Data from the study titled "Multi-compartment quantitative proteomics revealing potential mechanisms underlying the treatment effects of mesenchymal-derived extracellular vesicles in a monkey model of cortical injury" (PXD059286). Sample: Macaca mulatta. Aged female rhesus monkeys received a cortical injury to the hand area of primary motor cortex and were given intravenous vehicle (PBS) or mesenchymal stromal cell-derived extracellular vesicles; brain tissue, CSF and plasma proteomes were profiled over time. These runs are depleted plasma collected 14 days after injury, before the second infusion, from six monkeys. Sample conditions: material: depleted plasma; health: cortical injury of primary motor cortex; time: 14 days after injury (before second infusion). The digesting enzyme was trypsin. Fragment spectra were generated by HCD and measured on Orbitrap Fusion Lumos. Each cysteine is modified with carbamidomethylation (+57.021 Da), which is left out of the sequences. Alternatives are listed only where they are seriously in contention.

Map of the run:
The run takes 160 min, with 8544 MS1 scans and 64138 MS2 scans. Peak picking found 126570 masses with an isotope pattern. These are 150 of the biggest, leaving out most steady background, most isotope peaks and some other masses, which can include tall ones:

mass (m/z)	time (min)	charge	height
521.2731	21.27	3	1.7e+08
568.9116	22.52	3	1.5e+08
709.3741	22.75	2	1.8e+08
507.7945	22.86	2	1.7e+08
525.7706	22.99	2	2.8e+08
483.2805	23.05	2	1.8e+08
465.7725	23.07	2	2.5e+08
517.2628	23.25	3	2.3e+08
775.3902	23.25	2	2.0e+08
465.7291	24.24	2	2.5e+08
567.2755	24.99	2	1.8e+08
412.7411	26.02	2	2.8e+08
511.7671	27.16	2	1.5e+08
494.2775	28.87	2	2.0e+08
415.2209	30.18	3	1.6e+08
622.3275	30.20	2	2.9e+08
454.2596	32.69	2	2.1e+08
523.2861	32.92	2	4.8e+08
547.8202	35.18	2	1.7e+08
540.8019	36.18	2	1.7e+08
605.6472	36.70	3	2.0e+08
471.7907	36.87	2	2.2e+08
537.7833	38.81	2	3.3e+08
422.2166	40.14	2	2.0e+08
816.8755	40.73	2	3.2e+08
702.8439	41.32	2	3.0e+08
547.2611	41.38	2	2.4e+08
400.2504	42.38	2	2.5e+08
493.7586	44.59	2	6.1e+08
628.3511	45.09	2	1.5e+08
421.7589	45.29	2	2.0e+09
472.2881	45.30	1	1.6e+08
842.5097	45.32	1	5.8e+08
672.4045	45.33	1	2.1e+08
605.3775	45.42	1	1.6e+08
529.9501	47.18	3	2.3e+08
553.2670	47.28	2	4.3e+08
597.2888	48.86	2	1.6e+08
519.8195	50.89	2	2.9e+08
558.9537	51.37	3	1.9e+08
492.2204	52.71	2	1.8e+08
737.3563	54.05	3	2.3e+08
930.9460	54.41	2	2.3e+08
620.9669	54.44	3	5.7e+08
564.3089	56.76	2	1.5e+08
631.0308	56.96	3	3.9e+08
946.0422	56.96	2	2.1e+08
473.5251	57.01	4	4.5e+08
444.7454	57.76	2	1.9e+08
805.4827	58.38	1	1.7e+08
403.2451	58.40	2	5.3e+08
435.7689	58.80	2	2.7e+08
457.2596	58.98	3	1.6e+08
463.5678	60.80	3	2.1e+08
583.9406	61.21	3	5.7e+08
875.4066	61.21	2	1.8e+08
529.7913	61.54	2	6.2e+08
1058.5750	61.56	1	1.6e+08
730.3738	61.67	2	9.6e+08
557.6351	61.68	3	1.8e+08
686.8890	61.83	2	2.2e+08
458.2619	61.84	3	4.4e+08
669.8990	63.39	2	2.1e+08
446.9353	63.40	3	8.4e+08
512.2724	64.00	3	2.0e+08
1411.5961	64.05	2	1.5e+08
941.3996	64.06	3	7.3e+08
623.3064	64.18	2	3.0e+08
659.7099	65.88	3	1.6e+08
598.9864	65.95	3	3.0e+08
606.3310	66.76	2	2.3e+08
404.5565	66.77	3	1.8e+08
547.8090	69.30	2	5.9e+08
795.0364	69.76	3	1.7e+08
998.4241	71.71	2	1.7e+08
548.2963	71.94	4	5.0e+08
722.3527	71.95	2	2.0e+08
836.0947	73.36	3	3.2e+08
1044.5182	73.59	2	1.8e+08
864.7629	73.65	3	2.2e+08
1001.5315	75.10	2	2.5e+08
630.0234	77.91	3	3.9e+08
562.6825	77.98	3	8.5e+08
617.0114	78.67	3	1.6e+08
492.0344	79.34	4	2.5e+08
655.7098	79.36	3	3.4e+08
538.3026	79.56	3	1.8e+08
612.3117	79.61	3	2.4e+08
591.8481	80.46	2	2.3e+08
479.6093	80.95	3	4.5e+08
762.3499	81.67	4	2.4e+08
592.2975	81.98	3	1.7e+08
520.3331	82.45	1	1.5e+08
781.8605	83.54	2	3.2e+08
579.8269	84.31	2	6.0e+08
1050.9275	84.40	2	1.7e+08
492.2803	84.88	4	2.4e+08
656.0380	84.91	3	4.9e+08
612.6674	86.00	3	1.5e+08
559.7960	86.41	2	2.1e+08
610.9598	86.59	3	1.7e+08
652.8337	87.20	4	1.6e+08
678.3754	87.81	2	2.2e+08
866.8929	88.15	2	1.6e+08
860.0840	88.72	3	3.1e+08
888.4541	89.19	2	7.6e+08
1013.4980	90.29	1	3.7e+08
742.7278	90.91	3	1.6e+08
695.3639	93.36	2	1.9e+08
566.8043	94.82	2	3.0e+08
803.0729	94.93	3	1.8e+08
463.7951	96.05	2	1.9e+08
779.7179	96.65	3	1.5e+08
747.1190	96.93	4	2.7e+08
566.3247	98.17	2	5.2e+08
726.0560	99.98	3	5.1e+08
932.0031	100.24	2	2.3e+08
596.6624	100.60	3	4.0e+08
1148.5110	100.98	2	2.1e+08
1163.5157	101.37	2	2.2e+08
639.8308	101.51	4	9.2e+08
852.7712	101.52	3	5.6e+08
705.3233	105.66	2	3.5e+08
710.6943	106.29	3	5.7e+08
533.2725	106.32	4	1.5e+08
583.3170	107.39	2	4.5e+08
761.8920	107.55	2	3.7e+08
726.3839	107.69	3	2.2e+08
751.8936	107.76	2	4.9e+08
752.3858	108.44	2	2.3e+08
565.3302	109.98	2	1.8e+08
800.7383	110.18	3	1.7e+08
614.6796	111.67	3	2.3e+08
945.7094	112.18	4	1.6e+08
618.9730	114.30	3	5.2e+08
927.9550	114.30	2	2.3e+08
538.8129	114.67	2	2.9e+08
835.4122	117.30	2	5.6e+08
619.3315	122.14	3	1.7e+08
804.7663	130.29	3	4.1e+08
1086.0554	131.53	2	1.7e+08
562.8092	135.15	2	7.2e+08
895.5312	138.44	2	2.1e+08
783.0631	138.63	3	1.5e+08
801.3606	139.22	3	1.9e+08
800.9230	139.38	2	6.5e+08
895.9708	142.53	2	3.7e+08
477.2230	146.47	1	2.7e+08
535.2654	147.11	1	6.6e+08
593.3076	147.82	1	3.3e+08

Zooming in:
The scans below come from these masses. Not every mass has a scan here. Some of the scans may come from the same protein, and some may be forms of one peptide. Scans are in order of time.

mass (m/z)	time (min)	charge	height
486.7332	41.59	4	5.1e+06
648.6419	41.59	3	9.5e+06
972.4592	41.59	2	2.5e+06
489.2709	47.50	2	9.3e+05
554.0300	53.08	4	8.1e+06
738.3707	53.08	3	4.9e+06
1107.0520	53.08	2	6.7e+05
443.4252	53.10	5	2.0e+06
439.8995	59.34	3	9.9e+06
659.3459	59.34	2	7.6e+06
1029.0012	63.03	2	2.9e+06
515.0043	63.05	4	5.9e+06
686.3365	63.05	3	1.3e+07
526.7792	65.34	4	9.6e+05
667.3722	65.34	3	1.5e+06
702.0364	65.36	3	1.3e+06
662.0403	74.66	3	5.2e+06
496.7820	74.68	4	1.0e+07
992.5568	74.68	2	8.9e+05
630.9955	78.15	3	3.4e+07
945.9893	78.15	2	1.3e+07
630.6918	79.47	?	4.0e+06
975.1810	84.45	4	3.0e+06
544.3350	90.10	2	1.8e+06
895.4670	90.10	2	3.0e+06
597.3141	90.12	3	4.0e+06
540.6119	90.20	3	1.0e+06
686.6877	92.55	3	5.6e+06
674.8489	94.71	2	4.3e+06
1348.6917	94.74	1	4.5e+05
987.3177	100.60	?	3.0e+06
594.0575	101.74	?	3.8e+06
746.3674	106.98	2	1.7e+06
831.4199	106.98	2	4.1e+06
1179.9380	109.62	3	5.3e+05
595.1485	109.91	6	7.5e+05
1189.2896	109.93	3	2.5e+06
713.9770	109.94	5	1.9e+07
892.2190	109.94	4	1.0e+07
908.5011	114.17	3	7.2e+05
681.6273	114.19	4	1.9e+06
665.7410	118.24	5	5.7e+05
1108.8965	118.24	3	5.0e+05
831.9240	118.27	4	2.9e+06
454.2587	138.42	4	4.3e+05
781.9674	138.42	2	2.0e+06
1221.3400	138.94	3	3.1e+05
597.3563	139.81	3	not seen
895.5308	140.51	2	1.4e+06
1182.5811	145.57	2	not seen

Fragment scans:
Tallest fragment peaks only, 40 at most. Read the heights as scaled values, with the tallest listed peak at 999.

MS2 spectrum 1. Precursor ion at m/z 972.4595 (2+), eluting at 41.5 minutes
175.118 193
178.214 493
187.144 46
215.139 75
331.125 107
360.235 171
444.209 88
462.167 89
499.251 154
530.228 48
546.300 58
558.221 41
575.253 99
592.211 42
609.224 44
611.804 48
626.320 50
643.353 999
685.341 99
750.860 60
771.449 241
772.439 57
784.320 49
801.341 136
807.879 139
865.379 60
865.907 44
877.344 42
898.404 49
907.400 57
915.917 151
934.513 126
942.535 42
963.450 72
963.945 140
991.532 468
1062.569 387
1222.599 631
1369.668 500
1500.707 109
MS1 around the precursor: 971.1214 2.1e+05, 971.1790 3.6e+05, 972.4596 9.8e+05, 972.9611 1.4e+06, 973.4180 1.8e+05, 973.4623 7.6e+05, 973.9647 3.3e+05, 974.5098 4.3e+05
Proposed sequence: ITDNMFCAGYKPGEGKR (prob. 99%)
Fragment annotation:
  175.118 y1
  187.144 a2
  215.139 b2
  331.125 int TDN
  360.235 y3
  444.209 b4
  462.167 int TDNM
  546.300 y5
  558.221 b5-NH3
  575.253 b5
  611.804 y11++
  626.320 y6-NH3
  643.353 y6
  685.341 y12++
  750.860 y13++
  771.449 y7
  807.879 y14++
  907.400 y16-NH3++
  915.917 y16++
  934.513 y8
  963.450 prec-H2O++
  963.945 prec-NH3++
  991.532 y9
  1062.569 y10
  1222.599 y11
  1369.668 y12
  1500.707 y13

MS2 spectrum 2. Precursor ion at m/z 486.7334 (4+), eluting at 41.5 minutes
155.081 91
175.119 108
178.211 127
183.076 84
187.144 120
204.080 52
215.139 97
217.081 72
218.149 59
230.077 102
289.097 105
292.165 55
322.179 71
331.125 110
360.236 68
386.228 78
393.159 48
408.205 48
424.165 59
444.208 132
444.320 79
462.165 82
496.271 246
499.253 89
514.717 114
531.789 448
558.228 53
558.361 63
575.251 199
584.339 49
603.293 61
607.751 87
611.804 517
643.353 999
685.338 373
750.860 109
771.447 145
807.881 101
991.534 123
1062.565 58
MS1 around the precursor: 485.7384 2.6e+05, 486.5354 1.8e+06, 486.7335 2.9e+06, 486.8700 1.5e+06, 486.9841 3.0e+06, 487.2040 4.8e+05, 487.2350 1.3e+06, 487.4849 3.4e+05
The same neutral mass as scan 1, at another charge and at about the same time. Shared peaks include that scan's y6, y7, y9, y10, y11++, y12++, y13++ and y14++.
Proposed sequence: ITDNMFCAGYKPGEGKR (prob. 99%)
Fragment annotation:
  155.081 int PG
  175.119 y1
  187.144 a2
  215.139 b2
  217.081 int TD
  230.077 int DN
  289.097 int CAG
  292.165 int YK
  322.179 y6++
  331.125 int TDN
  360.236 y3
  386.228 y7++
  393.159 int NMF
  408.205 y11+++
  444.208 b4
  462.165 int TDNM
  496.271 y9++
  531.789 y10++
  558.228 b5-NH3
  575.251 b5
  603.293 y11-NH3++
  611.804 y11++
  643.353 y6
  685.338 y12++
  750.860 y13++
  771.447 y7
  807.881 y14++
  991.534 y9
  1062.565 y10

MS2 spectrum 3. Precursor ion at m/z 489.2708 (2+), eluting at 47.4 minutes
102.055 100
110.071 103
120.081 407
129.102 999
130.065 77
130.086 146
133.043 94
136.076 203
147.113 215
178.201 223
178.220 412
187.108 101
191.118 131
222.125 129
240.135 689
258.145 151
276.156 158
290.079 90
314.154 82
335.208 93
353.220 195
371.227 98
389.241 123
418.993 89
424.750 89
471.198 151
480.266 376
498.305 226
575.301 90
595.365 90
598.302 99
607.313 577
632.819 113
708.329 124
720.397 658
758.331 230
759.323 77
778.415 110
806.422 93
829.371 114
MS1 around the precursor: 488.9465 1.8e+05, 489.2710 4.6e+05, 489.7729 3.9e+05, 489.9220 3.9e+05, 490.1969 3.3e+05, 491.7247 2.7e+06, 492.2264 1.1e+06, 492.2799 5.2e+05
Proposed sequence: EKISMLEK (prob. 99%)
Fragment annotation:
  102.055 a1
  129.102 y1-H2O
  130.086 y1-NH3
  147.113 y1
  240.135 b2-H2O
  258.145 b2
  276.156 y2
  353.220 b3-H2O
  371.227 b3
  389.241 y3
  424.750 y7++
  480.266 prec-H2O++
  607.313 y5
  720.397 y6

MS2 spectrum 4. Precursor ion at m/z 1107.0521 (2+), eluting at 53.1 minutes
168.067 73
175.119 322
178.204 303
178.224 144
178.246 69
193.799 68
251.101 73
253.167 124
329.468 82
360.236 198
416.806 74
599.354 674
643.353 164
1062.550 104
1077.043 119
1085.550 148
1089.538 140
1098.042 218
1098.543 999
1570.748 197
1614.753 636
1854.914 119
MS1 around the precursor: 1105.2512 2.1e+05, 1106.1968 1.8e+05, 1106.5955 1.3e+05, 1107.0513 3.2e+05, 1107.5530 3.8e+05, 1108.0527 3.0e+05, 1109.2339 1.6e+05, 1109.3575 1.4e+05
Compared with scan 2, this peptide measures about 269.19 Da heavier. Recurring here: scan 2's y1, y3 and y6.
Proposed sequence: IRITDNMFCAGYKPGEGKR (prob. 90%)
Fragment annotation:
  175.119 y1
  253.167 b2-NH3
  360.236 y3
  599.354 b5
  643.353 y6
  1098.042 prec-H2O++
  1098.543 prec-NH3++
  1570.748 b13
  1614.753 y14

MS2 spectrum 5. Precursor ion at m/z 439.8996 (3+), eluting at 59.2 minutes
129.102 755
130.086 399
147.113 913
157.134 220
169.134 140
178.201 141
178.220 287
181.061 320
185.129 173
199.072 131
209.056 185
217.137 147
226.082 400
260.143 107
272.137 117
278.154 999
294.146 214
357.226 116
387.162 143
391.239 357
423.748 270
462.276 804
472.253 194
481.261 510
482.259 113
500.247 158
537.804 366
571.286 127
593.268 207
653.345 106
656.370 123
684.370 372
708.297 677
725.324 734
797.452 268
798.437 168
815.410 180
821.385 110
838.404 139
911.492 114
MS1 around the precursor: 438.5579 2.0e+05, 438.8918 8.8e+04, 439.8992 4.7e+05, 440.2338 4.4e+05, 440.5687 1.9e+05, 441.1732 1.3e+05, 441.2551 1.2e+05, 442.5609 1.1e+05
Proposed sequence: ENLDRDIALMK (prob. 99%)
Fragment annotation:
  129.102 y1-H2O
  130.086 y1-NH3
  147.113 y1
  157.134 int IA-CO
  185.129 int IA
  226.082 b2-H2O
  260.143 y2-H2O
  272.137 int DR
  278.154 y2
  387.162 int DRD
  391.239 y3
  423.748 y7++
  462.276 y4
  472.253 y8-H2O++
  481.261 y8++
  500.247 int LDRD
  537.804 y9++
  725.324 b6-H2O
  838.404 b7-H2O

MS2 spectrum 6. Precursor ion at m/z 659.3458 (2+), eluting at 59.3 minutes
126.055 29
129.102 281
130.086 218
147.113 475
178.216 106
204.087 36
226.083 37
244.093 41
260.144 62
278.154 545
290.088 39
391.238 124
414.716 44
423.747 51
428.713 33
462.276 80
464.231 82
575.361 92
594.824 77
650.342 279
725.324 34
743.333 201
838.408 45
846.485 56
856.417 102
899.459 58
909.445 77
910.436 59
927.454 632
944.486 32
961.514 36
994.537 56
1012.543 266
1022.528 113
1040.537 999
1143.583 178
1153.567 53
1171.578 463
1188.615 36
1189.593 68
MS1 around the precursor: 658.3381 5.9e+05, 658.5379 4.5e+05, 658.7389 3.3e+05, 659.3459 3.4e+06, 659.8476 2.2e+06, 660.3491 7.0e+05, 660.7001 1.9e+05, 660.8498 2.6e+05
Same neutral mass as scan 5, at another charge and at about the same time. Recurring here: that scan's y1, y2, y3, y4 and y7++.
Proposed sequence: ENLDRDIALMK (prob. 99%)
Fragment annotation:
  129.102 y1-H2O
  130.086 y1-NH3
  147.113 y1
  226.083 b2-H2O
  244.093 b2
  260.144 y2-H2O
  278.154 y2
  391.238 y3
  423.747 y7++
  428.713 b7++
  462.276 y4
  464.231 b8++
  575.361 y5
  594.824 y10++
  650.342 prec-H2O++
  725.324 b6-H2O
  743.333 b6
  838.408 b7-H2O
  846.485 y7
  856.417 b7
  899.459 a8
  909.445 b8-H2O
  910.436 b8-NH3
  927.454 b8
  944.486 y8-NH3
  961.514 y8
  1012.543 a9
  1022.528 b9-H2O
  1040.537 b9
  1143.583 a10
  1153.567 b10-H2O
  1171.578 b10

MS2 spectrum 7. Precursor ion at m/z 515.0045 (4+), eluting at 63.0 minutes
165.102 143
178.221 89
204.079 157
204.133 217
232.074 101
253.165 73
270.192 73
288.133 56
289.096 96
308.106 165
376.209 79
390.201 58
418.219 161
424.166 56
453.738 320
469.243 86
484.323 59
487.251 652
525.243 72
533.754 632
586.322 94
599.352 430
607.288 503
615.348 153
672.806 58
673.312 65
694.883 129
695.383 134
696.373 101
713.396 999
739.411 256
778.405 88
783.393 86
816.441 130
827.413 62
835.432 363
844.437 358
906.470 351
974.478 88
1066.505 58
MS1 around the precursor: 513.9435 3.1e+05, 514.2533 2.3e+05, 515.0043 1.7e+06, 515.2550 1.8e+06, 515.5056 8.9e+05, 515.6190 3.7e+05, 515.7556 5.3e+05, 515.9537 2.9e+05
Compared with scan 4, this peptide measures about 156.10 Da lighter. Recurring here: that scan's b5. Shifted by that mass: that scan's y3 to 204.133 (y2 here), y6 to 487.251 (y5 here).
Proposed sequence: IRITDNMFCAGYKPGEGK (prob. 99%)
Fragment annotation:
  204.079 int CA-CO
  204.133 y2
  232.074 int CA
  253.165 b2-NH3
  270.192 b2
  289.096 int CAG
  308.106 int FC
  390.201 y4
  418.219 y8++
  453.738 y9++
  469.243 y5-H2O
  484.323 b4
  487.251 y5
  525.243 y10-NH3++
  533.754 y10++
  599.352 b5
  607.288 y11++
  615.348 y6
  672.806 y12++
  673.312 y12++ 13C
  695.383 b6-H2O
  696.373 b6-NH3
  713.396 b6
  778.405 y7
  816.441 a7
  827.413 b7-NH3
  835.432 y8
  844.437 b7
  906.470 y9
  974.478 b8-NH3
  1066.505 y10

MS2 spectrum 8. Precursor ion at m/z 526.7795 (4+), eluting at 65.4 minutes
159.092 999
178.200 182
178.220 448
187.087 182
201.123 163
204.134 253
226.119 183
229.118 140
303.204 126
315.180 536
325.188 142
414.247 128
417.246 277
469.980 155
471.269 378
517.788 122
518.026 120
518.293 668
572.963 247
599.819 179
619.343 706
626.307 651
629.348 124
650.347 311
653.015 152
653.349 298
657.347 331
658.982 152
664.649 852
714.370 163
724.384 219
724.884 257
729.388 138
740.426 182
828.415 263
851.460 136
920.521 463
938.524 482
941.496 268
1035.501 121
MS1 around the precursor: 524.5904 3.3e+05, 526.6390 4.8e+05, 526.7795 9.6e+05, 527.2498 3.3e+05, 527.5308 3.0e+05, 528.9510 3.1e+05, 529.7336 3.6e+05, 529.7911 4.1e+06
Proposed sequence: GRVTGWGNLKETWTTNVGK (prob. 99%)
Fragment annotation:
  159.092 imm(W)
  201.123 int VT
  204.134 y2
  303.204 y3
  414.247 b4
  417.246 y4
  471.269 b5
  518.293 y5
  599.819 b11++
  619.343 y6
  650.347 b12++
  657.347 b6
  714.370 b7
  724.384 y13++
  724.884 y13++ 13C
  828.415 b8
  941.496 b9
  1035.501 y9

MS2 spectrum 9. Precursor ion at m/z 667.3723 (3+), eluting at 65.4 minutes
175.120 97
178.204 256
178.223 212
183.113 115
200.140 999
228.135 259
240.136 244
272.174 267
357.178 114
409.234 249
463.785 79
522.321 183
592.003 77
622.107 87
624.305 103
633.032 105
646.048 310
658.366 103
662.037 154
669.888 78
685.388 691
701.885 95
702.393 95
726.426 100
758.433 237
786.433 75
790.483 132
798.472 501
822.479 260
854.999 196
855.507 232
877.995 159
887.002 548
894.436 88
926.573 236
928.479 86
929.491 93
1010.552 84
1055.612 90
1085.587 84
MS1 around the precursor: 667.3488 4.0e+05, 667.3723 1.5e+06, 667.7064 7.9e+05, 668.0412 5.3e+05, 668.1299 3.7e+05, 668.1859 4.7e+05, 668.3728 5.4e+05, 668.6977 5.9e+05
Proposed sequence: NIEKISM(ox)LEKIYIHPR (prob. 99%)
Fragment annotation:
  175.120 y1
  200.140 a2
  228.135 b2
  272.174 y2
  357.178 b3
  409.234 y3
  463.785 y7++
  522.321 y4
  646.048 prec-CH4SO+++
  658.366 b11++
  669.888 y11-CH4SO++
  685.388 b6
  701.885 y11++
  702.393 y11++ 13C
  726.426 y12-CH4SO++
  758.433 y12++
  798.472 y6
  822.479 y13++
  854.999 y14-CH4SO++
  855.507 y14-CH4SO++ 13C
  877.995 y14-H2O++
  887.002 y14++
  926.573 y7
  928.479 b8-NH3
  1055.612 y8

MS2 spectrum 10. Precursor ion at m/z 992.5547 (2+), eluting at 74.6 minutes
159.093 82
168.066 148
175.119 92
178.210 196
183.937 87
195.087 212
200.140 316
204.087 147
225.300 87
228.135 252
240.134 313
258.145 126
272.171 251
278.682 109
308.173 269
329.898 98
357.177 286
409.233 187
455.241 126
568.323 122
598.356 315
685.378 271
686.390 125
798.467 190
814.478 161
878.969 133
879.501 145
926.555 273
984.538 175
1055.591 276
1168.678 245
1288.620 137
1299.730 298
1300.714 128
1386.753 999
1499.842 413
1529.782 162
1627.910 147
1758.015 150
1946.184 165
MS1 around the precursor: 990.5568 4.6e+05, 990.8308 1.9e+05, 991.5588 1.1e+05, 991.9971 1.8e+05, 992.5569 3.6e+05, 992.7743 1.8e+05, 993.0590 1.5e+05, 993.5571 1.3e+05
Compared with scan 9, the neutral mass is about 16.00 Da lighter. The peaks in common include scan 9's b3, b6, y1, y2, y3, y6, y7 and y8. Shifted by that mass, divided by the ion's charge: that scan's y13++ to 814.478.
Proposed sequence: NIEKISMLEKIYIHPR (prob. 99%)
Fragment annotation:
  175.119 y1
  200.140 a2
  228.135 b2
  240.134 int EK-H2O
  258.145 int EK
  272.171 y2
  357.177 b3
  409.233 y3
  598.356 b5
  685.378 b6
  798.467 y6
  814.478 y13++
  926.555 y7
  1055.591 y8
  1168.678 y9
  1299.730 b11
  1386.753 y11
  1499.842 y12
  1627.910 y13
Likely also present: GHLFLQTDQPIYNPGQR [z=2] - b2 195.087, b3 308.173, b4 455.241, b5 568.323, y11 1288.620

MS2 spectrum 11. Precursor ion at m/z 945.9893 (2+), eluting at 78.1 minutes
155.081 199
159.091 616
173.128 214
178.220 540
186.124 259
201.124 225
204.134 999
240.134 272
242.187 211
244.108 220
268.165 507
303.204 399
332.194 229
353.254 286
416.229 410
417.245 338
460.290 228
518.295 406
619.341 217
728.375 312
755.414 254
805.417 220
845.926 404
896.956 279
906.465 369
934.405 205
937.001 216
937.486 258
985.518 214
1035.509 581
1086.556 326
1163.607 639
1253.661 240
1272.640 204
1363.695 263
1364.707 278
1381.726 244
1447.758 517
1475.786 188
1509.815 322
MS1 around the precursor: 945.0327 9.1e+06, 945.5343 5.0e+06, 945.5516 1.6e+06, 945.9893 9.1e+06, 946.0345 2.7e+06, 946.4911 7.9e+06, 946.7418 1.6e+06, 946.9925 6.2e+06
Compared with scan 8, this peptide measures about 213.12 Da lighter. Shared peaks include that scan's y2, y3, y4, y5, y6 and y9. Shifted by that mass: scan 8's b4 to 201.124 (b2 here), b9 to 728.375 (b7 here).
Proposed sequence: VTGWGNLKETWTTNVGK (prob. 99%)
Fragment annotation:
  159.091 imm(W)
  173.128 a2
  186.124 y2-H2O
  201.124 b2
  204.134 y2
  240.134 b3-H2O
  242.187 int LK
  244.108 int GW
  303.204 y3
  417.245 y4
  518.295 y5
  619.341 y6
  728.375 b7
  805.417 y7
  845.926 y15++
  906.465 y8
  937.001 prec-H2O++
  937.486 prec-NH3++
  985.518 b9
  1035.509 y9
  1086.556 b10
  1163.607 y10
  1272.640 b11
  1447.758 y13

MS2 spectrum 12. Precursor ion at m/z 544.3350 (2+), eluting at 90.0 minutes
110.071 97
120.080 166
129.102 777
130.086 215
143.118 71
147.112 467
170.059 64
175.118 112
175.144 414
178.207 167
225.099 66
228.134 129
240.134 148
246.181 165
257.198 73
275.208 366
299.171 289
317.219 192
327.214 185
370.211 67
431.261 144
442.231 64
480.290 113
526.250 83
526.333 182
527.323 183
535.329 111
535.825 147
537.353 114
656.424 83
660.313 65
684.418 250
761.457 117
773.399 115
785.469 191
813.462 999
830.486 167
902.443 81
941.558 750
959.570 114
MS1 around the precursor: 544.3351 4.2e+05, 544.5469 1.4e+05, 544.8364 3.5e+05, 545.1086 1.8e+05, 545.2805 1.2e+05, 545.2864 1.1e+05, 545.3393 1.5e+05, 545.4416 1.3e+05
Proposed sequence: GLRPLFEKK (prob. 99%)
Fragment annotation:
  120.080 imm(F)
  129.102 y1-H2O
  130.086 y1-NH3
  143.118 a2
  147.112 y1
  257.198 y2-H2O
  275.208 y2
  327.214 b3
  535.329 prec-H2O++
  535.825 prec-NH3++
  537.353 b5
  656.424 a6
  684.418 b6
  761.457 y6
  785.469 a7
  813.462 b7
  941.558 b8

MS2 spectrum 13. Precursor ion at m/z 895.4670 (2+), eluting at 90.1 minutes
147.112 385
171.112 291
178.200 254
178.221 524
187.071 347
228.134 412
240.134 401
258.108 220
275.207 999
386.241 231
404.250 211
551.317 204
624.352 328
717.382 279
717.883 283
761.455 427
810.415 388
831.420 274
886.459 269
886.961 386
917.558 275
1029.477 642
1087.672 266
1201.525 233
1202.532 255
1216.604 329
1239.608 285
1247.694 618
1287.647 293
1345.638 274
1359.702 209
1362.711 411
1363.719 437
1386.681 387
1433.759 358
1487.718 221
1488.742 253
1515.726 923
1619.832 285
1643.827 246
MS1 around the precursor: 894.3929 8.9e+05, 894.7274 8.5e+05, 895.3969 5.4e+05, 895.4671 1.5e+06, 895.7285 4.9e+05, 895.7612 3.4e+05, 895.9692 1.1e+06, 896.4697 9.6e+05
Compared with scan 12, this peptide measures about 702.26 Da heavier. The two peak together, so the shorter may have broken off the longer in the ion source. The peaks in common include scan 12's y1, y2 and y6. Moved by the same mass: scan 12's b3 to 1029.477 (b10 here), b5 to 1239.608 (b12 here), b6 to 1386.681 (b13 here), b7 to 1515.726 (b14 here), b8 to 1643.827 (b15 here).
Proposed sequence: GLGEADCGLRPLFEKK (prob. 99%)
Fragment annotation:
  147.112 y1
  171.112 b2
  187.071 int GE
  228.134 b3
  258.108 int GEA
  275.207 y2
  386.241 y3-H2O
  404.250 y3
  551.317 y4
  624.352 y10++
  717.382 y12++
  717.883 y12++ 13C
  761.455 y6
  810.415 y14++
  886.459 prec-H2O++
  886.961 prec-NH3++
  917.558 y7
  1029.477 b10
  1087.672 y9
  1239.608 b12
  1247.694 y10
  1362.711 y11
  1363.719 y11 13C
  1386.681 b13
  1433.759 y12
  1515.726 b14
  1619.832 y14
  1643.827 b15

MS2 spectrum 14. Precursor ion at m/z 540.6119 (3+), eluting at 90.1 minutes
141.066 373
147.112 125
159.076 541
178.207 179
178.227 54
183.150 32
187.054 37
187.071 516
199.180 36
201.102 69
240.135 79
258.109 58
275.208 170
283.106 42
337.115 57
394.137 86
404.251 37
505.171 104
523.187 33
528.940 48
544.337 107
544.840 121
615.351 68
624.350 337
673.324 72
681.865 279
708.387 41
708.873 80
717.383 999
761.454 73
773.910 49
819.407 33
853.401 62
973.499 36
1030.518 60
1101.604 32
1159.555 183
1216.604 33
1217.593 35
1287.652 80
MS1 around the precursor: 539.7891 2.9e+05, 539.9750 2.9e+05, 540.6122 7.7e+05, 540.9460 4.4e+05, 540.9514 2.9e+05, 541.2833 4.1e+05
Compared with scan 13, the neutral mass is about 170.11 Da lighter. Recurring here: scan 13's y1, y2, y3, y6, y10++ and y12++.
Proposed sequence: GEADCGLRPLFEKK (prob. 99%)
Fragment annotation:
  147.112 y1
  159.076 a2
  187.071 b2
  258.109 b3
  275.208 y2
  404.251 y3
  544.337 y9++
  544.840 y9++ 13C
  615.351 y10-H2O++
  624.350 y10++
  681.865 y11++
  708.387 y12-H2O++
  708.873 y12-NH3++
  717.383 y12++
  761.454 y6

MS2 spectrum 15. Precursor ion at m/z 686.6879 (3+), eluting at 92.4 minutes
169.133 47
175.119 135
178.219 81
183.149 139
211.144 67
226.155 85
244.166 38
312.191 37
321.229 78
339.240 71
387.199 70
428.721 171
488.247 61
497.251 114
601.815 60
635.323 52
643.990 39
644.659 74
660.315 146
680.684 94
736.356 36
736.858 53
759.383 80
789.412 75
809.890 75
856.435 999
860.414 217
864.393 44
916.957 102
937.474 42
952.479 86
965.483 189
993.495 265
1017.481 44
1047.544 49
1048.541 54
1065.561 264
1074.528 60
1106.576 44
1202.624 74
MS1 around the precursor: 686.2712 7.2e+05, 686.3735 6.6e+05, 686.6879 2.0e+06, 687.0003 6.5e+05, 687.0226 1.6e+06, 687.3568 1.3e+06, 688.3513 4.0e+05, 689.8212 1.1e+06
Proposed sequence: KPITFSDYIHPVCLPDR (prob. 99%)
Fragment annotation:
  175.119 y1
  183.149 int PI-CO
  211.144 int PI
  226.155 b2
  312.191 int PIT
  321.229 b3-H2O
  339.240 b3
  387.199 y3
  428.721 y7++
  488.247 y8-H2O++
  497.251 y8++
  601.815 b10++
  635.323 y10++
  643.990 y16+++
  660.315 y5
  680.684 prec-H2O+++
  736.356 y12++
  736.858 y12++ 13C
  759.383 y6
  789.412 b7
  809.890 y13++
  856.435 y7
  860.414 y14++
  916.957 y15++
  952.479 b8
  965.483 y16++
  993.495 y8
  1047.544 b9-H2O
  1048.541 b9-NH3
  1065.561 b9
  1106.576 y9
  1202.624 b10

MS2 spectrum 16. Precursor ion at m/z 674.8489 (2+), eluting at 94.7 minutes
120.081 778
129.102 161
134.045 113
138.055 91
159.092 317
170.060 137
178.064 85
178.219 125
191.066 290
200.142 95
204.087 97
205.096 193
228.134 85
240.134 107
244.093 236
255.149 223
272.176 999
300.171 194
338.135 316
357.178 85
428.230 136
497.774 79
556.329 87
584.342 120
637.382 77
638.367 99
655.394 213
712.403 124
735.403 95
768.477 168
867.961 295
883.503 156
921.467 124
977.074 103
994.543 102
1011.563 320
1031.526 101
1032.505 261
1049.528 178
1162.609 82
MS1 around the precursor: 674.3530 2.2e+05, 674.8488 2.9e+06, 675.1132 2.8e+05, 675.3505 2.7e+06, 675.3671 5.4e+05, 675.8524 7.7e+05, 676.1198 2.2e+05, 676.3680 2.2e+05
Proposed sequence: WIQKVIDQFGD (prob. 99%)
Fragment annotation:
  120.081 imm(F)
  134.045 y1
  159.092 imm(W)
  191.066 y2
  205.096 int FG
  244.093 int DQ
  272.176 a2
  300.171 b2
  338.135 y3
  357.178 int IDQ
  428.230 b3
  497.774 b8-NH3++
  556.329 b4
  637.382 b5-H2O
  638.367 b5-NH3
  655.394 b5
  768.477 b6
  883.503 b7
  921.467 y8
  994.543 b8-NH3
  1011.563 b8
  1031.526 y9-H2O
  1032.505 y9-NH3
  1049.528 y9
  1162.609 y10

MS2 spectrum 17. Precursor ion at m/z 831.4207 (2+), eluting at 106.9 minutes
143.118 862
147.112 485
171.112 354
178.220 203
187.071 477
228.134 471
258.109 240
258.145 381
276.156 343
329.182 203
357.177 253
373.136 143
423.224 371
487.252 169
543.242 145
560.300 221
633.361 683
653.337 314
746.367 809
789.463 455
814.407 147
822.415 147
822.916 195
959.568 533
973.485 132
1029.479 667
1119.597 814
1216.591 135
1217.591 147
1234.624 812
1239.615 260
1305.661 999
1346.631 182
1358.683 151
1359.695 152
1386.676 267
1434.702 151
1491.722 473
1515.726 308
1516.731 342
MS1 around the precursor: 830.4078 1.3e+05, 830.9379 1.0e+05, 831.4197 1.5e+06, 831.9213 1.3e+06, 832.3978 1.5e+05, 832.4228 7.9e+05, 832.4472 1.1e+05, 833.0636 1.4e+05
Compared with scan 13, this peptide measures about 128.09 Da lighter. The peaks in common include scan 13's b2, b3, b10, b12, b13, b14 and y1. Shifted by that mass: scan 13's y3 to 276.156 (y2 here), y4 to 423.224 (y3 here), y6 to 633.361 (y5 here), y7 to 789.463 (y6 here), y9 to 959.568 (y8 here).
Proposed sequence: GLGEADCGLRPLFEK (prob. 99%)
Fragment annotation:
  143.118 a2
  147.112 y1
  171.112 b2
  187.071 int GE
  228.134 b3
  258.109 int GEA
  258.145 y2-H2O
  276.156 y2
  329.182 a4
  357.177 b4
  373.136 int GEAD
  423.224 y3
  487.252 int PLFE
  543.242 b6
  560.300 y9++
  633.361 y5
  653.337 y11++
  746.367 y13++
  789.463 y6
  822.415 prec-H2O++
  822.916 prec-H2O++ 13C
  959.568 y8
  1029.479 b10
  1119.597 y9
  1217.591 y10-NH3
  1234.624 y10
  1239.615 b12
  1305.661 y11
  1358.683 a13
  1359.695 a13 13C
  1386.676 b13
  1434.702 y12
  1491.722 y13
  1515.726 b14
  1516.731 b14 13C

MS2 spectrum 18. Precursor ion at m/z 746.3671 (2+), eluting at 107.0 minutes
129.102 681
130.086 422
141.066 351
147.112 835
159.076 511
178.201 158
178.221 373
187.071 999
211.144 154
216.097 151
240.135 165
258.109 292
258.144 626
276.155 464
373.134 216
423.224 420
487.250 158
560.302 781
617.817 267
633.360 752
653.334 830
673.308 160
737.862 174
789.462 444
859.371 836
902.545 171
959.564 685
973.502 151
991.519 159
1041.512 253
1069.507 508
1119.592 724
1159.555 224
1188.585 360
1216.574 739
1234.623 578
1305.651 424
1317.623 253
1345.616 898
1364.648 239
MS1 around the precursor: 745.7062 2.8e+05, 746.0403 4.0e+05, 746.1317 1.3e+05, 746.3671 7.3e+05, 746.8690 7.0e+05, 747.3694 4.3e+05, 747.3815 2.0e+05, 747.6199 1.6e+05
Against scan 14, the neutral mass is about 128.09 Da lighter. Recurring here: scan 14's b2, b3 and y1. Shifted by that mass, divided by the ion's charge: scan 14's y3 to 276.155 (y2 here), y6 to 633.360 (y5 here), y10++ to 560.302 (y9++ here), y11++ to 617.817 (y10++ here), y12++ to 653.334 (y11++ here).
Proposed sequence: GEADCGLRPLFEK (prob. 99%)
Fragment annotation:
  129.102 y1-H2O
  130.086 y1-NH3
  147.112 y1
  159.076 a2
  187.071 b2
  211.144 int PL
  258.109 b3
  258.144 y2-H2O
  276.155 y2
  373.134 b4
  423.224 y3
  487.250 int PLFE
  560.302 y9++
  617.817 y10++
  633.360 y5
  653.334 y11++
  673.308 b12++
  789.462 y6
  859.371 b8
  902.545 y7
  959.564 y8
  1041.512 a10
  1069.507 b10
  1119.592 y9
  1188.585 a11
  1216.574 b11
  1234.623 y10
  1305.651 y11
  1317.623 a12
  1345.616 b12

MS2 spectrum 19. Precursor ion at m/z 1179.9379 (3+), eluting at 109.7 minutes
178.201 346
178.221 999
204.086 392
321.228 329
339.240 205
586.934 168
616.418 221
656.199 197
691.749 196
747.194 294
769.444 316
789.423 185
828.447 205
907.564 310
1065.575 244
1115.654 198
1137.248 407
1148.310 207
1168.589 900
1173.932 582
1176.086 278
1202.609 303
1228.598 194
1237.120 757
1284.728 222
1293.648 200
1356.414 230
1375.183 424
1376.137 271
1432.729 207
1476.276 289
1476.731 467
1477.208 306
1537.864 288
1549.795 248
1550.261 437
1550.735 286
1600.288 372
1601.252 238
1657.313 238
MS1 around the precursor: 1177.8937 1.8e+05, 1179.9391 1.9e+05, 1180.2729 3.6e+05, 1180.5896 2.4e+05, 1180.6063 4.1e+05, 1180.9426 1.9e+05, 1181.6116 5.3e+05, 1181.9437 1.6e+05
Relative to scan 15, this peptide measures about 1479.75 Da heavier. The peaks in common include that scan's b3, b7, b9 and b10. Moved by the same mass, divided by the ion's charge: scan 15's y7++ to 1168.589 (y21++ here), y8++ to 1237.120 (y22++ here), y10++ to 1375.183 (y24++ here), y14++ to 1600.288 (y28++ here).
Proposed sequence: KPITFSDYIHPVCLPDRETAASLFQAGYKGR (prob. 60%)
Fragment annotation:
  321.228 b3-H2O
  339.240 b3
  789.423 b7
  1065.575 b9
  1168.589 y21++
  1173.932 prec-H2O+++
  1202.609 b10
  1228.598 y22-NH3++
  1237.120 y22++
  1293.648 y23++
  1375.183 y24++
  1432.729 y25++
  1600.288 y28++

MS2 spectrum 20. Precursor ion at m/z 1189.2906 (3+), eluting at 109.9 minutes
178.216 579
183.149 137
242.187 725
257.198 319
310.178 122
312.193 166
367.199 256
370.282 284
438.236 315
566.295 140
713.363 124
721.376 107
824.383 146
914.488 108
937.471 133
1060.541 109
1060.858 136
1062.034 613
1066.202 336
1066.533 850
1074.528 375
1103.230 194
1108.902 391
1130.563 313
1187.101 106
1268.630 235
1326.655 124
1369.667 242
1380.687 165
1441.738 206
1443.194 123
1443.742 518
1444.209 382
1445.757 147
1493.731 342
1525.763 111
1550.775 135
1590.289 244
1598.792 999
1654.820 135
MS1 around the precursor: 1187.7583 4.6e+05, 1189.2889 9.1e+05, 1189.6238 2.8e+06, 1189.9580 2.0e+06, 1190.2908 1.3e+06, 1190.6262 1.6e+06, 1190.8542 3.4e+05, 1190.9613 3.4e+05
Proposed sequence: LKKPITFSDYIHPVCLPDRETAASLFQAGYK (prob. 99%)
Fragment annotation:
  242.187 b2
  257.198 int KK
  310.178 y2
  312.193 int PIT
  367.199 y3
  370.282 b3
  438.236 y4
  566.295 y5
  713.363 y6
  721.376 y13++
  1062.034 y19++
  1066.202 y28+++
  1066.533 y28+++ 13C
  1108.902 y29+++
  1130.563 y20++
  1187.101 y21++
  1268.630 y22++
  1369.667 y24++
  1441.738 y13
  1443.194 y25++
  1493.731 y26++
  1590.289 y28-NH3++
  1598.792 y28++

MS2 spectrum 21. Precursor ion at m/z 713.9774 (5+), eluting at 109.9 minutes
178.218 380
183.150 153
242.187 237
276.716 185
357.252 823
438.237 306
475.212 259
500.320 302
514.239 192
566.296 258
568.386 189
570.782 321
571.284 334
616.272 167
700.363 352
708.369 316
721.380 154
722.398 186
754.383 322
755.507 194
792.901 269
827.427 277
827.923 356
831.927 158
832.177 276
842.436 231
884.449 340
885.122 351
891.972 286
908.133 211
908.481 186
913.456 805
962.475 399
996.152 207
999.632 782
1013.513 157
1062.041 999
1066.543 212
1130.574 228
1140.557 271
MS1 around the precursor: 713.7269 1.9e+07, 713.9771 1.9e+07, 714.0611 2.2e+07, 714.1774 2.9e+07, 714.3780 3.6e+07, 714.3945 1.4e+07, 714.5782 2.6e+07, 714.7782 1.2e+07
The same neutral mass as scan 20, at another charge and at about the same time. Shared peaks include scan 20's b2, y4, y5, y13++, y19++ and y20++.
Proposed sequence: LKKPITFSDYIHPVCLPDRETAASLFQAGYK (prob. 90%)
Fragment annotation:
  242.187 b2
  438.237 y4
  566.296 y5
  708.369 y19+++
  721.380 y13++
  722.398 b12++
  827.427 y15++
  827.923 y15++ 13C
  884.449 y23+++
  885.122 b23+++
  891.972 b15-NH3++
  913.456 y24+++
  962.475 y25+++
  996.152 y26+++
  1013.513 y18++
  1062.041 y19++
  1130.574 y20++

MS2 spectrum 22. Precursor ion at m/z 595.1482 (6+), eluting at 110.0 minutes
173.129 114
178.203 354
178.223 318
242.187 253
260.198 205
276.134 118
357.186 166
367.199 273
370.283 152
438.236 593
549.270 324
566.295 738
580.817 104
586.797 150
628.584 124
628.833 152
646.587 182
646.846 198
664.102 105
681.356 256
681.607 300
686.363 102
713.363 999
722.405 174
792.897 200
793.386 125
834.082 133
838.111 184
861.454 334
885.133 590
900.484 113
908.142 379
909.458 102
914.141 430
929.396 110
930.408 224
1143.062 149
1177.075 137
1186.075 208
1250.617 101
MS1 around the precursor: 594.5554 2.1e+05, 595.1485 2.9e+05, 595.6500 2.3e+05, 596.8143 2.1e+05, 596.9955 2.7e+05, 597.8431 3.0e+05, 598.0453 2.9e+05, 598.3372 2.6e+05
Same neutral mass as scan 20, in a different charge state and at about the same time. Recurring here: that scan's b2, b3, y3, y4, y5 and y6.
Proposed sequence: LKKPITFSDYIHPVCLPDRETAASLFQAGYK (prob. 90%)
Fragment annotation:
  242.187 b2
  276.134 int FQ
  357.186 y6++
  367.199 y3
  370.283 b3
  438.236 y4
  549.270 y5-NH3
  566.295 y5
  713.363 y6
  722.405 b12++
  861.454 b22+++
  885.133 b23+++
  900.484 b15++
  914.141 b24+++

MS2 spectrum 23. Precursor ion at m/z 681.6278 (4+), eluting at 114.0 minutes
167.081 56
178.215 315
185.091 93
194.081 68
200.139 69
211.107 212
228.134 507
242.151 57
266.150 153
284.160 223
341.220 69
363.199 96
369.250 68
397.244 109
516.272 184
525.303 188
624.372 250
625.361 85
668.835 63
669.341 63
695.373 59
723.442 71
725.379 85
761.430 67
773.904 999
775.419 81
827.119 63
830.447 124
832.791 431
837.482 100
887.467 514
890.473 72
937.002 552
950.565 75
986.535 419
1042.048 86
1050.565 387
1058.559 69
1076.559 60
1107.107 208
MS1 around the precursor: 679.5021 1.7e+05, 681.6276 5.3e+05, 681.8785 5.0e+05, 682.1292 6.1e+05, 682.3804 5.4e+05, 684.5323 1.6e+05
Proposed sequence: VQPSVLQVVNLPIVERSVCKDSTR (prob. 90%)
Fragment annotation:
  167.081 int PS-H2O
  185.091 int PS
  200.139 a2
  211.107 b2-NH3
  228.134 b2
  242.151 int LQ
  266.150 int PSV-H2O
  284.160 int PSV
  341.220 int VLQ
  363.199 y3
  397.244 int PSVL
  516.272 y13+++
  525.303 int PSVLQ
  624.372 b6
  668.835 y11++
  669.341 y11++ 13C
  725.379 y12++
  773.904 y13++
  830.447 y14++
  832.791 y22+++
  887.467 y15++
  937.002 y16++
  950.565 b9
  986.535 y17++
  1042.048 y18-NH3++
  1050.565 y18++
  1107.107 y19++

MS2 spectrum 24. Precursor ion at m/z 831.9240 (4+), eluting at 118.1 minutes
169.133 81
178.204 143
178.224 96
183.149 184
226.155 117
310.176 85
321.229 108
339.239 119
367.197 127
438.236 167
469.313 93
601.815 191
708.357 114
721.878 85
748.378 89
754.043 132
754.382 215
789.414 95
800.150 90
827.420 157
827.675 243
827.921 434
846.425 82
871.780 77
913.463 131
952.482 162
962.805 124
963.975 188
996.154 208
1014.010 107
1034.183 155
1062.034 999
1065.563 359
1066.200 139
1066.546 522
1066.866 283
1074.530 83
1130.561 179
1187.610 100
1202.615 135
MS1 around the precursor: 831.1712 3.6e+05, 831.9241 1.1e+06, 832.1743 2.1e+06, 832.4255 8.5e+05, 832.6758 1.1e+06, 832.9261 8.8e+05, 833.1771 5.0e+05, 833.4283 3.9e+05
Against scan 22, the neutral mass is about 241.18 Da lighter. Recurring here: that scan's y3 and y4. Shifted by that mass, divided by the ion's charge: that scan's b12++ to 601.815 (b10++ here).
Proposed sequence: KPITFSDYIHPVCLPDRETAASLFQAGYK (prob. 90%)
Fragment annotation:
  226.155 b2
  310.176 y2
  321.229 b3-H2O
  339.239 b3
  367.197 y3
  438.236 y4
  601.815 b10++
  708.357 y19+++
  754.043 y20+++
  754.382 y20+++ 13C
  789.414 b7
  827.420 y15++
  827.675 prec-NH3++++
  827.921 b14-NH3++
  952.482 b8
  963.975 y17++
  996.154 y26+++
  1062.034 y19++
  1065.563 b9
  1066.200 y28+++
  1130.561 y20++
  1202.615 b10

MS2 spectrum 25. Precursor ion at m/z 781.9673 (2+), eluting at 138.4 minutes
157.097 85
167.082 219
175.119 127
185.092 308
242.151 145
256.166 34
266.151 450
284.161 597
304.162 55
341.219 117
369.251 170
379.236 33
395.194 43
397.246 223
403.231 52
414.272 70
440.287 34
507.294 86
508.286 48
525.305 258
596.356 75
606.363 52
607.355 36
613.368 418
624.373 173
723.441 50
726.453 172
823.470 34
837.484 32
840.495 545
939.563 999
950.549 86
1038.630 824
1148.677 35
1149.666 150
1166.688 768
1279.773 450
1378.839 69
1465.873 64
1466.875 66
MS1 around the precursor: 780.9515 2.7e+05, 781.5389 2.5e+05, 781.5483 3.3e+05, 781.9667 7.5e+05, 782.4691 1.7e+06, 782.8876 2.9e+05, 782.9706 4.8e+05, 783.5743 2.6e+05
Proposed sequence: PSVLQVVNLPIVER (prob. 50%); else PSVLQVVNLPLVER (prob. 50%)
Fragment annotation, assuming the first:
  157.097 a2
  167.082 b2-H2O
  175.119 y1
  185.092 b2
  242.151 int LQ
  256.166 a3
  266.151 b3-H2O
  284.161 b3
  304.162 y2
  341.219 int VLQ
  369.251 a4
  379.236 b4-H2O
  397.246 b4
  403.231 y3
  440.287 int VLQV
  507.294 b5-H2O
  525.305 b5
  606.363 b6-H2O
  613.368 y5
  624.373 b6
  723.441 b7
  726.453 y6
  823.470 y7-NH3
  837.484 b8
  840.495 y7
  939.563 y8
  1038.630 y9
  1148.677 y10-H2O
  1149.666 y10-NH3
  1166.688 y10
  1279.773 y11
  1378.839 y12
  1465.873 y13
  1466.875 y13 13C

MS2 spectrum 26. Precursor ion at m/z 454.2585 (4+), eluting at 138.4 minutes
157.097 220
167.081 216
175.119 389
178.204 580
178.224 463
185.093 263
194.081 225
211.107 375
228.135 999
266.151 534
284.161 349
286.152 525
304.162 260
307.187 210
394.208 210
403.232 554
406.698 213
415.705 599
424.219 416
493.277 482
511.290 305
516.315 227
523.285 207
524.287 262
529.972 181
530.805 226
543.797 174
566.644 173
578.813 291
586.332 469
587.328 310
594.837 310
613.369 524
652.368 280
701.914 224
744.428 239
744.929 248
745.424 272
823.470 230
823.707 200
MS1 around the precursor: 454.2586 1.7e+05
Proposed sequence: not identified

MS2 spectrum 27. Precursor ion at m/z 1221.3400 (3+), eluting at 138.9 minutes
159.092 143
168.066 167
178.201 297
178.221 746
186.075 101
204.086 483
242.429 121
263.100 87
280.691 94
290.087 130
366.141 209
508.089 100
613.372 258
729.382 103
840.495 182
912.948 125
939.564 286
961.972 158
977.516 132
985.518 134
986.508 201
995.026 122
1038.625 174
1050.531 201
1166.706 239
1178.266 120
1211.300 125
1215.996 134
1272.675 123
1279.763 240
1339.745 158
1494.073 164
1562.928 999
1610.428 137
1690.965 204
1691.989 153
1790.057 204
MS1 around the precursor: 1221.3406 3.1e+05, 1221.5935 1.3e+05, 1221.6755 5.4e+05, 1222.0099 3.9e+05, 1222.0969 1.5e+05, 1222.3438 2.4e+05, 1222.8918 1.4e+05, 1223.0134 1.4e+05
Proposed sequence: VTGWGNLKETWTTNVGKVQPSVLQVVNLPIVER (prob. 90%)
Fragment annotation:
  159.092 imm(W)
  613.372 y5
  840.495 y7
  939.564 y8
  977.516 b18-H2O++
  985.518 b9
  986.508 b18++
  1038.625 y9
  1050.531 b19++
  1166.706 y10
  1279.763 y11
  1562.928 y14
  1690.965 y15
  1790.057 y16

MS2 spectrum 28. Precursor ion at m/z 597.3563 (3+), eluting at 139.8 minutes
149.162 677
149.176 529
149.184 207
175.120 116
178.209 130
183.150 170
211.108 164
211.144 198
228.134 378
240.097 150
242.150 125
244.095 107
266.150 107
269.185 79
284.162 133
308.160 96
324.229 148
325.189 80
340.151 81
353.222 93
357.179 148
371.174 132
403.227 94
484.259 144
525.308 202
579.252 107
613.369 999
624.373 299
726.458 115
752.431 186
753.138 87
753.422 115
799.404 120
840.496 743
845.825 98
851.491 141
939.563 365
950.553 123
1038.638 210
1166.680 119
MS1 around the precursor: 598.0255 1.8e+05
Proposed sequence: VQPSVLQVVNLPIVER (prob. 50%); else VQPSVLQVVNLPLVER (prob. 50%)
Fragment annotation, assuming the first:
  175.120 y1
  183.150 int LP-CO
  211.108 b2-NH3
  211.144 int LP
  228.134 b2
  242.150 int LQ
  266.150 int PSV-H2O
  284.162 int PSV
  308.160 b3-NH3
  324.229 int LPI
  325.189 b3
  403.227 y3
  525.308 int PSVLQ
  613.369 y5
  624.373 b6
  726.458 y6
  752.431 b7
  840.496 y7
  851.491 b8
  939.563 y8
  950.553 b9
  1038.638 y9
  1166.680 y10

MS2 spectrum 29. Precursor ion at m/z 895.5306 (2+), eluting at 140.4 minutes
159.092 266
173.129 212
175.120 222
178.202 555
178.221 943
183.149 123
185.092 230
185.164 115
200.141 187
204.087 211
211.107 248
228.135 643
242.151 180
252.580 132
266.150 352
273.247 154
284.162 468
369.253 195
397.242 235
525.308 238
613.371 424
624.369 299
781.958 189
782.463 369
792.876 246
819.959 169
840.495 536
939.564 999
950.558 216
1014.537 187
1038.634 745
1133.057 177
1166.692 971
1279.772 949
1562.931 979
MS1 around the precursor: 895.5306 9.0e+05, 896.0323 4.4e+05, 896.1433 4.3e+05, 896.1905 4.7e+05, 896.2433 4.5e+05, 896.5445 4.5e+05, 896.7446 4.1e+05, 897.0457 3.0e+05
Proposed sequence: VQPSVLQVVNLPIVER (prob. 50%); else VQPSVLQVVNLPLVER (prob. 50%)
Fragment annotation, assuming the first:
  175.120 y1
  185.092 int PS
  200.141 a2
  211.107 b2-NH3
  228.135 b2
  242.151 int LQ
  266.150 int PSV-H2O
  284.162 int PSV
  525.308 int PSVLQ
  613.371 y5
  624.369 b6
  840.495 y7
  939.564 y8
  950.558 b9
  1038.634 y9
  1166.692 y10
  1279.772 y11
  1562.931 y14

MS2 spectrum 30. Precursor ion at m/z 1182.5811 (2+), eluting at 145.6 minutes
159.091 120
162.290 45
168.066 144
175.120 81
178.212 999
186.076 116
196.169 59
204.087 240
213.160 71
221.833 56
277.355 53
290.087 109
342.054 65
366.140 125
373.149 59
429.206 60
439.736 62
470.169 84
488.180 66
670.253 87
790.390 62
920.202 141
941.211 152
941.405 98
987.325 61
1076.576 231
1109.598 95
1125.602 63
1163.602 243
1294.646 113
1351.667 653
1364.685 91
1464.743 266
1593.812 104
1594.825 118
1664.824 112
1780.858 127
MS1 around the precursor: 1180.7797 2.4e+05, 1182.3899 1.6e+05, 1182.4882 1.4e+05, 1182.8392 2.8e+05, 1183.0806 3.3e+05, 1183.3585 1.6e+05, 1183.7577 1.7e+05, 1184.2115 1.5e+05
Proposed sequence: IVEGWDAEIGMSPWQVMLFR (prob. 90%)
Fragment annotation:
  159.091 imm(W)
  175.120 y1
  213.160 b2
  373.149 int EGW
  488.180 int EGWD
  1076.576 y8
  1163.602 y9
  1294.646 y10
  1351.667 y11
  1464.743 y12
  1593.812 y13
  1594.825 y13 13C
  1664.824 y14
  1780.858 b16-H2O

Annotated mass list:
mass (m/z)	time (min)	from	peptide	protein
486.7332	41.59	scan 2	ITDNMFCAGYKPGEGKR	Prothrombin (G7NDG8)
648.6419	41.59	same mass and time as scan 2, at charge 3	ITDNMFCAGYKPGEGKR	Prothrombin (G7NDG8)
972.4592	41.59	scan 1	ITDNMFCAGYKPGEGKR	Prothrombin (G7NDG8)
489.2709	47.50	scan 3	EKISMLEK	Prothrombin (G7NDG8)
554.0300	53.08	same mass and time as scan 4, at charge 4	IRITDNMFCAGYKPGEGKR	Prothrombin (G7NDG8)
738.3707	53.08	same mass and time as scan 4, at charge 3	IRITDNMFCAGYKPGEGKR	Prothrombin (G7NDG8)
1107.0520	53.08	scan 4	IRITDNMFCAGYKPGEGKR	Prothrombin (G7NDG8)
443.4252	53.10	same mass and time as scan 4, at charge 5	IRITDNMFCAGYKPGEGKR	Prothrombin (G7NDG8)
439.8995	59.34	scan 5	ENLDRDIALMK	Prothrombin (G7NDG8)
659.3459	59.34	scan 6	ENLDRDIALMK	Prothrombin (G7NDG8)
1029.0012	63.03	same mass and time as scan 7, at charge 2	IRITDNMFCAGYKPGEGK	Prothrombin (G7NDG8)
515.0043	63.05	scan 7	IRITDNMFCAGYKPGEGK	Prothrombin (G7NDG8)
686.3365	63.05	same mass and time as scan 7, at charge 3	IRITDNMFCAGYKPGEGK	Prothrombin (G7NDG8)
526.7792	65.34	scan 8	GRVTGWGNLKETWTTNVGK	Prothrombin (G7NDG8)
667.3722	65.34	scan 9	NIEKISM(ox)LEKIYIHPR	Prothrombin (G7NDG8)
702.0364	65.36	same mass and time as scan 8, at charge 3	GRVTGWGNLKETWTTNVGK	Prothrombin (G7NDG8)
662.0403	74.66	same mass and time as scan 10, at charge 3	NIEKISMLEKIYIHPR	Prothrombin (G7NDG8)
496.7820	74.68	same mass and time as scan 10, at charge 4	NIEKISMLEKIYIHPR	Prothrombin (G7NDG8)
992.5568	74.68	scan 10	NIEKISMLEKIYIHPR	Prothrombin (G7NDG8)
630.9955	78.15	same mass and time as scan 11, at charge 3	VTGWGNLKETWTTNVGK	Prothrombin (G7NDG8)
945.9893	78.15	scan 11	VTGWGNLKETWTTNVGK	Prothrombin (G7NDG8)
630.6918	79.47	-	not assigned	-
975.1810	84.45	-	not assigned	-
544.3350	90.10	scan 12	GLRPLFEKK	Prothrombin (G7NDG8)
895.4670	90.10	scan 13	GLGEADCGLRPLFEKK	Prothrombin (G7NDG8)
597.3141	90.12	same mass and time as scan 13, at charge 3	GLGEADCGLRPLFEKK	Prothrombin (G7NDG8)
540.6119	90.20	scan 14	GEADCGLRPLFEKK	Prothrombin (G7NDG8)
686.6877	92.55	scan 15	KPITFSDYIHPVCLPDR	Prothrombin (G7NDG8)
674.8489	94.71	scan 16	WIQKVIDQFGD	Prothrombin (G7NDG8)
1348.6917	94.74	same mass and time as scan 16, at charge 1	WIQKVIDQFGD	Prothrombin (G7NDG8)
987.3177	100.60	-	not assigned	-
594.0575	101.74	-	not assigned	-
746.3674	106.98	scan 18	GEADCGLRPLFEK	Prothrombin (G7NDG8)
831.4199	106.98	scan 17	GLGEADCGLRPLFEK	Prothrombin (G7NDG8)
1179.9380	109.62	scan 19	KPITFSDYIHPVCLPDRETAASLFQAGYKGR (uncertain)	Prothrombin (G7NDG8), if the peptide is right
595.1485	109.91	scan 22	LKKPITFSDYIHPVCLPDRETAASLFQAGYK	Prothrombin (G7NDG8)
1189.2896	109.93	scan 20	LKKPITFSDYIHPVCLPDRETAASLFQAGYK	Prothrombin (G7NDG8)
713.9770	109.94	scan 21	LKKPITFSDYIHPVCLPDRETAASLFQAGYK	Prothrombin (G7NDG8)
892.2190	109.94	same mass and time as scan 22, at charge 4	LKKPITFSDYIHPVCLPDRETAASLFQAGYK	Prothrombin (G7NDG8)
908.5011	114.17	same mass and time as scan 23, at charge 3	VQPSVLQVVNLPIVERSVCKDSTR	Prothrombin (G7NDG8)
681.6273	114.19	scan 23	VQPSVLQVVNLPIVERSVCKDSTR	Prothrombin (G7NDG8)
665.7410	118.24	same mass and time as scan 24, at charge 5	KPITFSDYIHPVCLPDRETAASLFQAGYK	Prothrombin (G7NDG8)
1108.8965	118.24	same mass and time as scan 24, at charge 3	KPITFSDYIHPVCLPDRETAASLFQAGYK	Prothrombin (G7NDG8)
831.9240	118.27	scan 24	KPITFSDYIHPVCLPDRETAASLFQAGYK	Prothrombin (G7NDG8)
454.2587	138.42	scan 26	not assigned	-
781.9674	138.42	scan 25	PSVLQVVNLPIVER (I or L uncertain)	Prothrombin (G7NDG8)
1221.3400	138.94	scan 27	VTGWGNLKETWTTNVGKVQPSVLQVVNLPIVER	Prothrombin (G7NDG8)
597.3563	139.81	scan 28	VQPSVLQVVNLPIVER (I or L uncertain)	Prothrombin (G7NDG8)
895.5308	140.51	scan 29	VQPSVLQVVNLPIVER (I or L uncertain)	Prothrombin (G7NDG8)
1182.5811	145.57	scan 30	IVEGWDAEIGMSPWQVMLFR	Prothrombin (G7NDG8)

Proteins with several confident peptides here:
- Scans 1, 2, 3, 4, 5, 6, 7, 8, 9, 10, 11, 12, 13, 14, 15, 16, 17, 18, 20, 21, 22, 23, 24, 25, 27, 28, 29 and 30: 22 peptides of Prothrombin (EGK_06305, G7NDG8). These scans cover residues 328-343, 362-381, 435-450, 455-558 and 610-620 of its 620 residues. Scan 19 may belong here too.